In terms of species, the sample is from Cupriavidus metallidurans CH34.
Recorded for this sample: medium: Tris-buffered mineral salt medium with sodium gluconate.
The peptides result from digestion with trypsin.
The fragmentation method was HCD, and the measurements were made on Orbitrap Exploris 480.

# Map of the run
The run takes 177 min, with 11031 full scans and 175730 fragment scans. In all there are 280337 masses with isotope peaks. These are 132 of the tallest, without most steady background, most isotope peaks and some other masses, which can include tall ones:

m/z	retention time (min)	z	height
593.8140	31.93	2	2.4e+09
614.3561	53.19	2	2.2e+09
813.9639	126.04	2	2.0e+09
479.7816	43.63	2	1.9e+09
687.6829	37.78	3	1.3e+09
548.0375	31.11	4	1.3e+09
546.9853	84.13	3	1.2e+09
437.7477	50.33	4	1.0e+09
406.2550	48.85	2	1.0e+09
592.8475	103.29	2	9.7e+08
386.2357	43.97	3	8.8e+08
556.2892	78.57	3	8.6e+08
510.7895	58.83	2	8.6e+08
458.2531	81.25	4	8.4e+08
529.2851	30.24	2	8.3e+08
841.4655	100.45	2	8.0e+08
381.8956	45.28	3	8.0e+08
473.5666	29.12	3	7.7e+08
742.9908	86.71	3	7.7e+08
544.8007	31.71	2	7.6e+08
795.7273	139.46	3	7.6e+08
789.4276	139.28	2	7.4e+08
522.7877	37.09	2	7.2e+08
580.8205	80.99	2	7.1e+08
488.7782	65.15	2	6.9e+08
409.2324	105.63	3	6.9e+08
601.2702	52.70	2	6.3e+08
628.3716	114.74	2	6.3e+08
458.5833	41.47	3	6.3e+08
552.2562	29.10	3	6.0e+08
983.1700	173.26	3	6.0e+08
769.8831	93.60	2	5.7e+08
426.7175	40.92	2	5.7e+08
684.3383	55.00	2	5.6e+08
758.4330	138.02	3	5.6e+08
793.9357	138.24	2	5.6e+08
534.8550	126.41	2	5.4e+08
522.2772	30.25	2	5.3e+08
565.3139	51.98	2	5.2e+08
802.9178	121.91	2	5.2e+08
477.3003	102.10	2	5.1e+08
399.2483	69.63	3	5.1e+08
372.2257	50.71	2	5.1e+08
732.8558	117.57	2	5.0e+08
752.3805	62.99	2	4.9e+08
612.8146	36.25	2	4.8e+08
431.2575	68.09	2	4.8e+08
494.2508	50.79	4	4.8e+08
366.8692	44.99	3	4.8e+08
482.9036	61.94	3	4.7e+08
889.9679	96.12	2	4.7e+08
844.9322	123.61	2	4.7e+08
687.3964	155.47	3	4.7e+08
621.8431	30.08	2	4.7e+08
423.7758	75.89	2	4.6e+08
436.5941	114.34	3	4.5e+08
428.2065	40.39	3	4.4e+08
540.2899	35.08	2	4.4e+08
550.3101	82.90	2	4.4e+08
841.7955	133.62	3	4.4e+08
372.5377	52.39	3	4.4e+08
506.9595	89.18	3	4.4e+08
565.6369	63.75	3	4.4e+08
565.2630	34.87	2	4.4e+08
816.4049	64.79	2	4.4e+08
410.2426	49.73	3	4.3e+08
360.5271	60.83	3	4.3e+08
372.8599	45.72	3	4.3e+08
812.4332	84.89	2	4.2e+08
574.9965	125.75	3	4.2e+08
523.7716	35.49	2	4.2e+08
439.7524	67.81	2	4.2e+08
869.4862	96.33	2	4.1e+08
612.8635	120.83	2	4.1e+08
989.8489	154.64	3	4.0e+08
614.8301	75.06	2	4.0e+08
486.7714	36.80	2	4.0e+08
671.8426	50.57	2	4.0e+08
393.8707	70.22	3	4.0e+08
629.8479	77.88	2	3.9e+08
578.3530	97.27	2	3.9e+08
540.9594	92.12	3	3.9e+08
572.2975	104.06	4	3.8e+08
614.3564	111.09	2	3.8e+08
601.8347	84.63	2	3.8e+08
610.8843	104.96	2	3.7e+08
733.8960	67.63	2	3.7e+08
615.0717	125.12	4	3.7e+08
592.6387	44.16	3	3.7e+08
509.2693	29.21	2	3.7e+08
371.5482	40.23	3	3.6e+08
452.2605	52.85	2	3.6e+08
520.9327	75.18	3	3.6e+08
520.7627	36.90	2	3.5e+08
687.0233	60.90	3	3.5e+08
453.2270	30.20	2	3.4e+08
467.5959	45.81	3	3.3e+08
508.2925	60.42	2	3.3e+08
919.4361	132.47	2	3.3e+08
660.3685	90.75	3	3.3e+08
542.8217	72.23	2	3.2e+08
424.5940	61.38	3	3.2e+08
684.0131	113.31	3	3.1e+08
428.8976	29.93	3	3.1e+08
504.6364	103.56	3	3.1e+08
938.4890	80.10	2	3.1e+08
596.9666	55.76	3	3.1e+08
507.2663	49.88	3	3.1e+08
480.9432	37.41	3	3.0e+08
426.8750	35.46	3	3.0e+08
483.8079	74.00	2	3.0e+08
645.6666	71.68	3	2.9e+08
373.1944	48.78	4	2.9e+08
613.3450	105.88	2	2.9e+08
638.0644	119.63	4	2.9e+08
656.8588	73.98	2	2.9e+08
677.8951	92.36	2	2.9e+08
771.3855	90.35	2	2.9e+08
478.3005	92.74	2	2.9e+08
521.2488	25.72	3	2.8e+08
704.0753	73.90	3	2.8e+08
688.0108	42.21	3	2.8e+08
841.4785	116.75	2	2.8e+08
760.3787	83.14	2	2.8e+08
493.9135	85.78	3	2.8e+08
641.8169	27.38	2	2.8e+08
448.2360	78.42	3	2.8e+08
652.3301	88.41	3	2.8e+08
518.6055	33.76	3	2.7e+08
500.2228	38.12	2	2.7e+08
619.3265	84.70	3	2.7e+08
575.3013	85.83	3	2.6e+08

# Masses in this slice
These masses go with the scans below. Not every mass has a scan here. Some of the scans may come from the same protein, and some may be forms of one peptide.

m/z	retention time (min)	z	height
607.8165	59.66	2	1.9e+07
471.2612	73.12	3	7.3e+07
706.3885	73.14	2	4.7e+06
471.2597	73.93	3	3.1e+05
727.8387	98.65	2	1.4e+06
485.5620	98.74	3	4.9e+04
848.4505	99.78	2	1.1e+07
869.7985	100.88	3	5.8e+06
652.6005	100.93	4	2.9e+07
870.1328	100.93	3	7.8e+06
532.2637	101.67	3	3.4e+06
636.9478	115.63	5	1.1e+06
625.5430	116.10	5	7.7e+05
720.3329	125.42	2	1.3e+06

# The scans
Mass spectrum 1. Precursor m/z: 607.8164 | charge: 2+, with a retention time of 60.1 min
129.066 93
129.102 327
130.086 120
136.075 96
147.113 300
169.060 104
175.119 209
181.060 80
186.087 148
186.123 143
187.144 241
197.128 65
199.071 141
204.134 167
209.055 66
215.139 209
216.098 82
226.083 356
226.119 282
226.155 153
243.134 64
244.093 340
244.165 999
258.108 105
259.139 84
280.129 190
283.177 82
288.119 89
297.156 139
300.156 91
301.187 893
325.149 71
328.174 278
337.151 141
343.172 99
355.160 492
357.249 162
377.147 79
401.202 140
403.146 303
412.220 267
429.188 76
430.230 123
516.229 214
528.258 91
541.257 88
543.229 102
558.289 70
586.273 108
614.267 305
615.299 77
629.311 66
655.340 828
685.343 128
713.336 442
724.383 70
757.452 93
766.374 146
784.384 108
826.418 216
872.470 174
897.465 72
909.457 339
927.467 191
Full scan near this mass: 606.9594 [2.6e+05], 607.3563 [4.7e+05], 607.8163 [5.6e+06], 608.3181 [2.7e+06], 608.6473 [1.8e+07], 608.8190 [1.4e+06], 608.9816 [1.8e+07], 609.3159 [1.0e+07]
Call: ENVDTDAIIPK, firm, 99%
Source protein: 3-isopropylmalate dehydratase small subunit (leuD, Q1LKH6)
Annotated peaks:
| m/z | ion |
|---|---|
| 147.113 | y1+ |
| 244.165 | y2+ |
| 357.249 | y3+ |
| 757.452 | y7+ |
| 872.470 | y8+ |
| 244.093 | b2+ |
| 129.102 | y1-H2O+ |
| 130.086 | y1-NH3+ |
| 226.155 | y2-H2O+ |
| 226.083 | b2-H2O+ |
| 325.149 | b3-H2O+ |
| 216.098 | a2+ |
| 288.119 | internal TDA |
| 300.156 | internal DAI |
| 401.202 | internal TDAI |
| 403.146 | internal DTDA |
Probable co-eluting peptide: GQYGHAVITLEPQEPGK [z=3] - b2+ 186.087, y2+ 204.134, y3+ 301.187, y4+ 430.230, b5+ 543.229, y5+ 558.289, b6+ 614.267, y6+ 655.340, b7+ 713.336, y7+ 784.384, b8+ 826.418, y8+ 897.465, b9+ 927.467

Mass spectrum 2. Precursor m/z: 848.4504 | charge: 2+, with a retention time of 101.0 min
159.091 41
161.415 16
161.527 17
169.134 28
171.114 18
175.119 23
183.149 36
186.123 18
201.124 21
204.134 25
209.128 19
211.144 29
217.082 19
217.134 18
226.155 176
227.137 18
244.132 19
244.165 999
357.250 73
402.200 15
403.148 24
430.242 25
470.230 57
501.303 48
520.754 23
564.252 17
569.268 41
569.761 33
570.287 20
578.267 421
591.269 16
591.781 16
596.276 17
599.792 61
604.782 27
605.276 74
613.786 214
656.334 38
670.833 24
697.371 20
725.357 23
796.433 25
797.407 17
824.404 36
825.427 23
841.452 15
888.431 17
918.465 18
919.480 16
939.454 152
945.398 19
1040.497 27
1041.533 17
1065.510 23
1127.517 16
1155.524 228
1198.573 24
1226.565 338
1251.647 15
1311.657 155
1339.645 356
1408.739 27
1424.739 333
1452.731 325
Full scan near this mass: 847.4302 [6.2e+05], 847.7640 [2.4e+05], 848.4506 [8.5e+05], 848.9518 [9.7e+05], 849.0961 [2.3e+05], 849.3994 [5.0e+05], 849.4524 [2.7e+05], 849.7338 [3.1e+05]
Relative to scan 1, the neutral mass is about 481.27 Da heavier. The peaks in common include scan 1's y2+ and y3+. Shifted by that mass: scan 1's b2+ to 725.357 (b6+ here).
Call: PLDRENVDTDAIIPK, firm, 99%
Source protein: 3-isopropylmalate dehydratase small subunit (leuD, Q1LKH6)
Annotated peaks:
| m/z | ion |
|---|---|
| 244.165 | y2+ |
| 357.250 | y3+ |
| 211.144 | b2+ |
| 725.357 | b6+ |
| 939.454 | b8+ |
| 470.230 | b8++ |
| 1040.497 | b9+ |
| 520.754 | b9++ |
| 1155.524 | b10+ |
| 578.267 | b10++ |
| 1226.565 | b11+ |
| 613.786 | b11++ |
| 1339.645 | b12+ |
| 1452.731 | b13+ |
| 226.155 | y2-H2O+ |
| 227.137 | y2-NH3+ |
| 604.782 | b11-H2O++ |
| 605.276 | b11-NH3++ |
| 183.149 | a2+ |
| 1198.573 | a11+ |
| 1311.657 | a12+ |
| 1424.739 | a13+ |
| 217.082 | internal DT |
| 403.148 | internal DTDA |

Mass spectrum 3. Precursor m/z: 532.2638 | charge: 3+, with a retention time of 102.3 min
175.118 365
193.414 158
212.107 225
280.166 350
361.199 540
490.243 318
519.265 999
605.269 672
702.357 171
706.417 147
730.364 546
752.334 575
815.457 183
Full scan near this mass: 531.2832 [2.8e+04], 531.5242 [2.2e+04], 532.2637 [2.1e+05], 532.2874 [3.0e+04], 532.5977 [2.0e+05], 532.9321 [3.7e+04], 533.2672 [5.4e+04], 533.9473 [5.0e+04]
Call: RTGFGPNLFDEWR, firm, 99%
Source protein: 3-isopropylmalate dehydratase small subunit (leuD, Q1LKH6)
Annotated peaks:
| m/z | ion |
|---|---|
| 175.118 | y1+ |
| 361.199 | y2+ |
| 490.243 | y3+ |
| 605.269 | y4+ |
| 752.334 | y5+ |
| 519.265 | b5+ |
| 730.364 | b7+ |

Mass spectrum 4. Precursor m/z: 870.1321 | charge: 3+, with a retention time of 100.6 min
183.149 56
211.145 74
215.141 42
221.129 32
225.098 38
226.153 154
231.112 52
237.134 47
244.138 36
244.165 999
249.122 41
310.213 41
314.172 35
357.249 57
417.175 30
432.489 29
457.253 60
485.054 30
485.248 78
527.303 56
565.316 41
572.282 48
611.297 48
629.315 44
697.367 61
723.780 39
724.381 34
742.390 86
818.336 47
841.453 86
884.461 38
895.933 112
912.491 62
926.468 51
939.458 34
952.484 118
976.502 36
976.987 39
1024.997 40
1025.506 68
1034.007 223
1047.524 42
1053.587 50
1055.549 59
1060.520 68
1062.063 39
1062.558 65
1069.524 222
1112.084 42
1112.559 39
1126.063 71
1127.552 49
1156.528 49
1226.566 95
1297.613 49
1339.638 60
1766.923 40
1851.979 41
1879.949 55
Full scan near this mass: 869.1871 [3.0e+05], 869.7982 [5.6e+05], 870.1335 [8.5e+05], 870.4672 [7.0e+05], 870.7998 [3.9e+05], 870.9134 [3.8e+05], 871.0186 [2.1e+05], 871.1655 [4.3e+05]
Call: FTVHSGLVAPLDRENVDTDAIIPK at M+1, firm, 99%
Source protein: 3-isopropylmalate dehydratase small subunit (leuD, Q1LKH6)
Annotated peaks:
| m/z | ion |
|---|---|
| 244.165 | y2+ |
| 357.249 | y3+ |
| 1766.923 | y16+ |
| 1062.063 | y20++ |
| 249.122 | b2+ |
| 485.248 | b4+ |
| 572.282 | b5+ |
| 742.390 | b7+ |
| 841.453 | b8+ |
| 912.491 | b9+ |
| 976.502 | b18++ |
| 1034.007 | b19++ |
| 1069.524 | b20++ |
| 1126.063 | b21++ |
| 226.153 | y2-H2O+ |
| 231.112 | b2-H2O+ |
| 611.297 | b6-H2O+ |
| 724.381 | b7-H2O+ |
| 1024.997 | b19-H2O++ |
| 1025.506 | b19-NH3++ |
| 1060.520 | b20-H2O++ |
| 221.129 | a2+ |
| 457.253 | a4+ |
| 183.149 | internal PL-CO |
| 211.145 | internal PL |
| 225.098 | internal HS |
| 237.134 | internal VH |
| 1062.558 | y20++ M+1 |

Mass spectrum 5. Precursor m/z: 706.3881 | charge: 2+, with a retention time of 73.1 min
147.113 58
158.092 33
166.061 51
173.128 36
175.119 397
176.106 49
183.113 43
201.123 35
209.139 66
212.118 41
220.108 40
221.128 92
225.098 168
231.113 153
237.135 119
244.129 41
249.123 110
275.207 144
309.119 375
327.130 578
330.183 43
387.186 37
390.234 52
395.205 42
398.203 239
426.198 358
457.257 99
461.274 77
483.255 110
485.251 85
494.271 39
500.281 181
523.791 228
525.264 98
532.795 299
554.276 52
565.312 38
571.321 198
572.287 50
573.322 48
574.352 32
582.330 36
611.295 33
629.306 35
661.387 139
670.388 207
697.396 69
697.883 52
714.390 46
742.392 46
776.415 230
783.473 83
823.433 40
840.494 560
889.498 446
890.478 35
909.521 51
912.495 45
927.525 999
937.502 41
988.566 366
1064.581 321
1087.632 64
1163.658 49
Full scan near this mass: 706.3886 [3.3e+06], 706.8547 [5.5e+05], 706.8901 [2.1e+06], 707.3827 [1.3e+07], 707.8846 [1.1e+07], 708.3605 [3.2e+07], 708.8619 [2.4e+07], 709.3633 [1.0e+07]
Call: FTVHSGLVAPLDR, firm, 99%
Source protein: 3-isopropylmalate dehydratase small subunit (leuD, Q1LKH6)
Annotated peaks:
| m/z | ion |
|---|---|
| 175.119 | y1+ |
| 500.281 | y4+ |
| 571.321 | y5+ |
| 670.388 | y6+ |
| 783.473 | y7+ |
| 840.494 | y8+ |
| 927.525 | y9+ |
| 1064.581 | y10+ |
| 532.795 | y10++ |
| 1163.658 | y11+ |
| 582.330 | y11++ |
| 249.123 | b2+ |
| 485.251 | b4+ |
| 572.287 | b5+ |
| 629.306 | b6+ |
| 742.392 | b7+ |
| 912.495 | b9+ |
| 158.092 | y1-NH3+ |
| 483.255 | y4-NH3+ |
| 909.521 | y9-H2O+ |
| 523.791 | y10-H2O++ |
| 573.322 | y11-H2O++ |
| 231.113 | b2-H2O+ |
| 330.183 | b3-H2O+ |
| 554.276 | b5-H2O+ |
| 611.295 | b6-H2O+ |
| 221.128 | a2+ |
| 457.257 | a4+ |
| 714.390 | a7+ |
| 697.883 | p-NH3++ |
| 173.128 | internal TV-CO |
| 183.113 | internal TV-H2O |
| 201.123 | internal TV |
| 209.139 | internal VH-CO |
| 225.098 | internal HS |
| 237.135 | internal VH |
| 395.205 | internal HSGL |

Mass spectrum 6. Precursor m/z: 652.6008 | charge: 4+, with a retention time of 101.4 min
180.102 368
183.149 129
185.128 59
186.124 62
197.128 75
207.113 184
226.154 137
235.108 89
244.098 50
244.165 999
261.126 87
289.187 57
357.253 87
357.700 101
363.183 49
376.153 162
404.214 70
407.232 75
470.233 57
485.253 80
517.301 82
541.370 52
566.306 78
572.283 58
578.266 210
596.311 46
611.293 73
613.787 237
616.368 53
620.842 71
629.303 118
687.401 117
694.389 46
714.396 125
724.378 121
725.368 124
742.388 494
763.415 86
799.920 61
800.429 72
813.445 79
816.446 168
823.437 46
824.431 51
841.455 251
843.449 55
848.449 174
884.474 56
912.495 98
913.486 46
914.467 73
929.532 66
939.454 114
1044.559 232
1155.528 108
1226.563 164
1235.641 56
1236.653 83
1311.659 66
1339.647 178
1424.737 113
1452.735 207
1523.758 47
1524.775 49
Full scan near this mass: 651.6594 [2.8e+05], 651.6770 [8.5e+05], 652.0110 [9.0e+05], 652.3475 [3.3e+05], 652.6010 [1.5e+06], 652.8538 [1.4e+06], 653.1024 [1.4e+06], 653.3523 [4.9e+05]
Against scan 5, the neutral mass is about 1195.61 Da heavier. Shared peaks include scan 5's b4+, b5+, b6+, b7+ and b9+.
Call: FTVHSGLVAPLDRENVDTDAIIPK, good, 90%
Source protein: 3-isopropylmalate dehydratase small subunit (leuD, Q1LKH6)
Annotated peaks:
| m/z | ion |
|---|---|
| 244.165 | y2+ |
| 357.253 | y3+ |
| 541.370 | y5+ |
| 799.920 | y14++ |
| 848.449 | y15++ |
| 485.253 | b4+ |
| 572.283 | b5+ |
| 629.303 | b6+ |
| 742.388 | b7+ |
| 841.455 | b8+ |
| 912.495 | b9+ |
| 226.154 | y2-H2O+ |
| 611.293 | b6-H2O+ |
| 724.378 | b7-H2O+ |
| 823.437 | b8-H2O+ |
| 714.396 | a7+ |

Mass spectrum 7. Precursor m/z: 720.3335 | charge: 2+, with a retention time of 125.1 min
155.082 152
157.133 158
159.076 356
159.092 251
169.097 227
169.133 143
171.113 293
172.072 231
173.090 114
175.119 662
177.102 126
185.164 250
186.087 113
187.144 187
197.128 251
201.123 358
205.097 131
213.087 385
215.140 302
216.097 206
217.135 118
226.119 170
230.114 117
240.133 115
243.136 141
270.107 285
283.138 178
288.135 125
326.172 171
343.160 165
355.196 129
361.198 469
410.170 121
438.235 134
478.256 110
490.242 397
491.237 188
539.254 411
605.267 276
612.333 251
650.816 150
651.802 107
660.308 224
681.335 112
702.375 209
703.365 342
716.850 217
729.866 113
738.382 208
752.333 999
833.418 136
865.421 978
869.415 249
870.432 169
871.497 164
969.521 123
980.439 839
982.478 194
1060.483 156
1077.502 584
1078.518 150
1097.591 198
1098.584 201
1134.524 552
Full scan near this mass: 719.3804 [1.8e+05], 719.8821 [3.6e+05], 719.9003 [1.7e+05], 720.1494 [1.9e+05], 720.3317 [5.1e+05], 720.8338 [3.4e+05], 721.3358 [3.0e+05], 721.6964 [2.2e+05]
Compared with scan 3, this peptide measures about 155.12 Da lighter. The peaks in common include scan 3's y1+, y2+, y3+, y4+ and y5+.
Call: TGFGPN[Deamidated]LFDEWR, firm, 98%
Source protein: 3-isopropylmalate dehydratase small subunit (leuD, Q1LKH6)
Annotated peaks:
| m/z | ion |
|---|---|
| 175.119 | y1+ |
| 361.198 | y2+ |
| 490.242 | y3+ |
| 605.267 | y4+ |
| 752.333 | y5+ |
| 865.421 | y6+ |
| 980.439 | y7+ |
| 1077.502 | y8+ |
| 539.254 | y8++ |
| 1134.524 | y9+ |
| 159.076 | b2+ |
| 1060.483 | y8-NH3+ |
| 288.135 | b3-H2O+ |
| 155.082 | internal GP |
| 177.102 | internal GF-CO |
| 205.097 | internal GF |
| 213.087 | internal PN[Deamidated] |
| 270.107 | internal GPN[Deamidated] |
| 326.172 | internal PN[Deamidated]L |
| 159.092 | immonium W |

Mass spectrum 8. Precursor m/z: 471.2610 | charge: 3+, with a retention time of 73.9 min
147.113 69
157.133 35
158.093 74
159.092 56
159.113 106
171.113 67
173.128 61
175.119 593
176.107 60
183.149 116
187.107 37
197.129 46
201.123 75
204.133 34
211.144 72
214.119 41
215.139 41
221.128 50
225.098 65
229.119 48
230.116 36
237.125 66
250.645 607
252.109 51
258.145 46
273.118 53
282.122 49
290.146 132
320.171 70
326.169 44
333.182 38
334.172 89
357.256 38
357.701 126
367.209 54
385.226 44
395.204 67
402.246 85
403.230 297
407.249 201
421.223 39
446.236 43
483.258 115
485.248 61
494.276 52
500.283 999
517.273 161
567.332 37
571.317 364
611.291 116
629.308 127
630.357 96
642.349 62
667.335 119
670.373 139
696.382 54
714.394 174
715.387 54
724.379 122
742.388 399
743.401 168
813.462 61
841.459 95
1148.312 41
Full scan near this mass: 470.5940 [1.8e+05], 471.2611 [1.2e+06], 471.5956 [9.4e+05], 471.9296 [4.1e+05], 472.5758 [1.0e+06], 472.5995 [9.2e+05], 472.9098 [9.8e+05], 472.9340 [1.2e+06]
The same neutral mass as scan 5, in a different charge state. Shared peaks include that scan's b4+, b6+, b7+, y1+, y4+ and y5+.
Call: FTVHSGLVAPLDR, firm, 99%
Source protein: 3-isopropylmalate dehydratase small subunit (leuD, Q1LKH6)
Annotated peaks:
| m/z | ion |
|---|---|
| 175.119 | y1+ |
| 290.146 | y2+ |
| 403.230 | y3+ |
| 500.283 | y4+ |
| 250.645 | y4++ |
| 571.317 | y5+ |
| 485.248 | b4+ |
| 629.308 | b6+ |
| 742.388 | b7+ |
| 841.459 | b8+ |
| 158.093 | y1-NH3+ |
| 273.118 | y2-NH3+ |
| 483.258 | y4-NH3+ |
| 611.291 | b6-H2O+ |
| 724.379 | b7-H2O+ |
| 221.128 | a2+ |
| 714.394 | a7+ |
| 813.462 | a8+ |
| 171.113 | internal GL |
| 173.128 | internal TV-CO |
| 183.149 | internal PL-CO |
| 201.123 | internal TV |
| 211.144 | internal PL |
| 225.098 | internal HS |
| 229.119 | internal LD |
| 258.145 | internal SGL |
| 282.122 | internal HSG |
| 326.169 | internal PLD |
| 395.204 | internal HSGL |

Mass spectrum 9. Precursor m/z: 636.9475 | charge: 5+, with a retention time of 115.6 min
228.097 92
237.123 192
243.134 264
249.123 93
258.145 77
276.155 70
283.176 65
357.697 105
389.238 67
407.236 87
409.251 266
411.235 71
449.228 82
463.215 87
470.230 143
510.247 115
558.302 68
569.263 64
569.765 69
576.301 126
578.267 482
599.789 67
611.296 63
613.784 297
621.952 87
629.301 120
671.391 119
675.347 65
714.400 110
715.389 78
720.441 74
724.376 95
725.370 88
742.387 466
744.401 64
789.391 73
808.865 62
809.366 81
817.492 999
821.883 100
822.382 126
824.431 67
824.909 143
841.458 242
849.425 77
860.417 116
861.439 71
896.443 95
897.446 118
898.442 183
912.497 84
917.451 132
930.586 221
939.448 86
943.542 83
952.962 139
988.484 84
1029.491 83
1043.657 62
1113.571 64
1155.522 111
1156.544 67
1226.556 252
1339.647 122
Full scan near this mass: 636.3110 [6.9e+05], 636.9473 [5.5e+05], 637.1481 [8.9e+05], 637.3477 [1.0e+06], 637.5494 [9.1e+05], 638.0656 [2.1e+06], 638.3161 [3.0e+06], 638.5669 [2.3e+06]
Call: FTVHSGLVAPLDRENVDTDAIIPK[Carbamidomethyl]QFLK, speculative, 35%; or none of these, fair, 65%
Source protein: 3-isopropylmalate dehydratase small subunit (leuD, Q1LKH6), if the peptide is right
Annotated peaks:
| m/z | ion |
|---|---|
| 720.441 | y5+ |
| 817.492 | y6+ |
| 409.251 | y6++ |
| 930.586 | y7+ |
| 1043.657 | y8+ |
| 249.123 | b2+ |
| 243.134 | b4++ |
| 629.301 | b6+ |
| 742.387 | b7+ |
| 841.458 | b8+ |
| 912.497 | b9+ |
| 714.400 | y12-H2O++ |
| 611.296 | b6-H2O+ |
| 724.376 | b7-H2O+ |
| 917.451 | b17-NH3++ |
| 258.145 | internal SGL |
| 411.235 | internal PK[Carbamidomethyl]Q |
| 558.302 | internal PK[Carbamidomethyl]QF |
| 671.391 | internal PK[Carbamidomethyl]QFL |

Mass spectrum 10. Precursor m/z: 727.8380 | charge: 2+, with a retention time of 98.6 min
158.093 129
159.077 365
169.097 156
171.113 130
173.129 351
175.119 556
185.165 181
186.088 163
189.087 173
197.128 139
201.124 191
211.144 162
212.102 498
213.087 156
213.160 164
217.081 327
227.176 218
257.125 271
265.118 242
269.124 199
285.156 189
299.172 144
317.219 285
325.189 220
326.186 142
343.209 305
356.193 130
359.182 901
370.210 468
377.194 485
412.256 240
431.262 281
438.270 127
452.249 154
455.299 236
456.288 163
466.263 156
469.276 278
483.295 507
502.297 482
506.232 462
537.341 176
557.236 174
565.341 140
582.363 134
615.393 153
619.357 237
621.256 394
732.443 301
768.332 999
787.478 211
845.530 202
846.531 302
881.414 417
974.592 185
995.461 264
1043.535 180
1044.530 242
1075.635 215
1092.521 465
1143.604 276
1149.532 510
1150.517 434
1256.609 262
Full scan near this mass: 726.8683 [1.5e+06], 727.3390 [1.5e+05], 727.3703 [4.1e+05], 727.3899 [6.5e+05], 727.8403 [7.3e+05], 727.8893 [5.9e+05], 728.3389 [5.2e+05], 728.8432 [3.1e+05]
Compared with scan 7, the neutral mass is about 15.01 Da heavier. Recurring here: that scan's b2+ and y1+. Shifted by that mass: scan 7's y7+ to 995.461, y8+ to 1092.521, y9+ to 1149.532.
Call: TGFGPNLFDEW[Oxidation]R, good, 90%
Source protein: 3-isopropylmalate dehydratase small subunit (leuD, Q1LKH6)
Annotated peaks:
| m/z | ion |
|---|---|
| 175.119 | y1+ |
| 377.194 | y2+ |
| 506.232 | y3+ |
| 621.256 | y4+ |
| 768.332 | y5+ |
| 881.414 | y6+ |
| 995.461 | y7+ |
| 1092.521 | y8+ |
| 1149.532 | y9+ |
| 159.077 | b2+ |
| 158.093 | y1-NH3+ |
| 359.182 | y2-H2O+ |
| 557.236 | b6-NH3+ |
| 269.124 | internal GPN |
| 325.189 | internal PNL |

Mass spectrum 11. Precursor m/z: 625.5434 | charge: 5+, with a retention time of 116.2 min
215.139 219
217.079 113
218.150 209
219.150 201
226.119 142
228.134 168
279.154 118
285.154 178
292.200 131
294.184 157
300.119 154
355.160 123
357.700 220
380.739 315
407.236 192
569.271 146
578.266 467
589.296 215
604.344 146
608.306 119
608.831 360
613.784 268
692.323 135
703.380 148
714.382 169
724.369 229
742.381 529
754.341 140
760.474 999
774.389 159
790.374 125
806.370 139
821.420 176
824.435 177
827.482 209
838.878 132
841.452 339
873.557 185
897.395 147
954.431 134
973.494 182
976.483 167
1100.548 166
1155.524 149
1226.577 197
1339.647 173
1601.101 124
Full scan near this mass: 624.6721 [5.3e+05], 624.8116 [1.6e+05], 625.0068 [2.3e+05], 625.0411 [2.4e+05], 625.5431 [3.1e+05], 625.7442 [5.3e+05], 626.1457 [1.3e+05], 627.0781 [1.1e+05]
Compared with scan 6, this peptide measures about 516.31 Da heavier. Recurring here: that scan's b7+ and b8+. Moved by the same mass: scan 6's y2+ to 760.474 (y6+ here), y3+ to 873.557 (y7+ here).
Call: FTVHSGLVAPLDRENVDTDAIIPKQFLK, tentative, 60%; or none of these, tentative, 40%
Source protein: 3-isopropylmalate dehydratase small subunit (leuD, Q1LKH6), if the peptide is right
Annotated peaks:
| m/z | ion |
|---|---|
| 760.474 | y6+ |
| 380.739 | y6++ |
| 873.557 | y7+ |
| 742.381 | b7+ |
| 841.452 | b8+ |
| 976.483 | b18++ |
| 724.369 | b7-H2O+ |

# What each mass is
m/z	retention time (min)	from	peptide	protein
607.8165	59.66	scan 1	ENVDTDAIIPK	leuD
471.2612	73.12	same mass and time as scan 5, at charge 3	FTVHSGLVAPLDR	leuD
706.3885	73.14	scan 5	FTVHSGLVAPLDR	leuD
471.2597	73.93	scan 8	FTVHSGLVAPLDR	leuD
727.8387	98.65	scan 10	TGFGPNLFDEW[Oxidation]R	leuD
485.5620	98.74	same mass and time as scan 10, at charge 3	TGFGPNLFDEW[Oxidation]R	leuD
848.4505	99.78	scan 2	PLDRENVDTDAIIPK	leuD
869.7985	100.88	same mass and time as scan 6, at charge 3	FTVHSGLVAPLDRENVDTDAIIPK	leuD
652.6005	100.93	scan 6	FTVHSGLVAPLDRENVDTDAIIPK	leuD
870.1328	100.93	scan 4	FTVHSGLVAPLDRENVDTDAIIPK at M+1	leuD
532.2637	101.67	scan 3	RTGFGPNLFDEWR	leuD
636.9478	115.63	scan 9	FTVHSGLVAPLDRENVDTDAIIPK[Carbamidomethyl]QFLK (only a guess)	leuD, if the peptide is right
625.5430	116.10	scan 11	FTVHSGLVAPLDRENVDTDAIIPKQFLK (uncertain)	leuD, if the peptide is right
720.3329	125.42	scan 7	TGFGPN[Deamidated]LFDEWR	leuD

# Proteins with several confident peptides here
- Scans 1, 2, 3, 4, 5, 6, 7, 8 and 10: 6 peptides of 3-isopropylmalate dehydratase small subunit (leuD, Q1LKH6). These scans cover residues 4-27 and 35-47 of its 216 residues. Scans 9 and 11 may belong here too.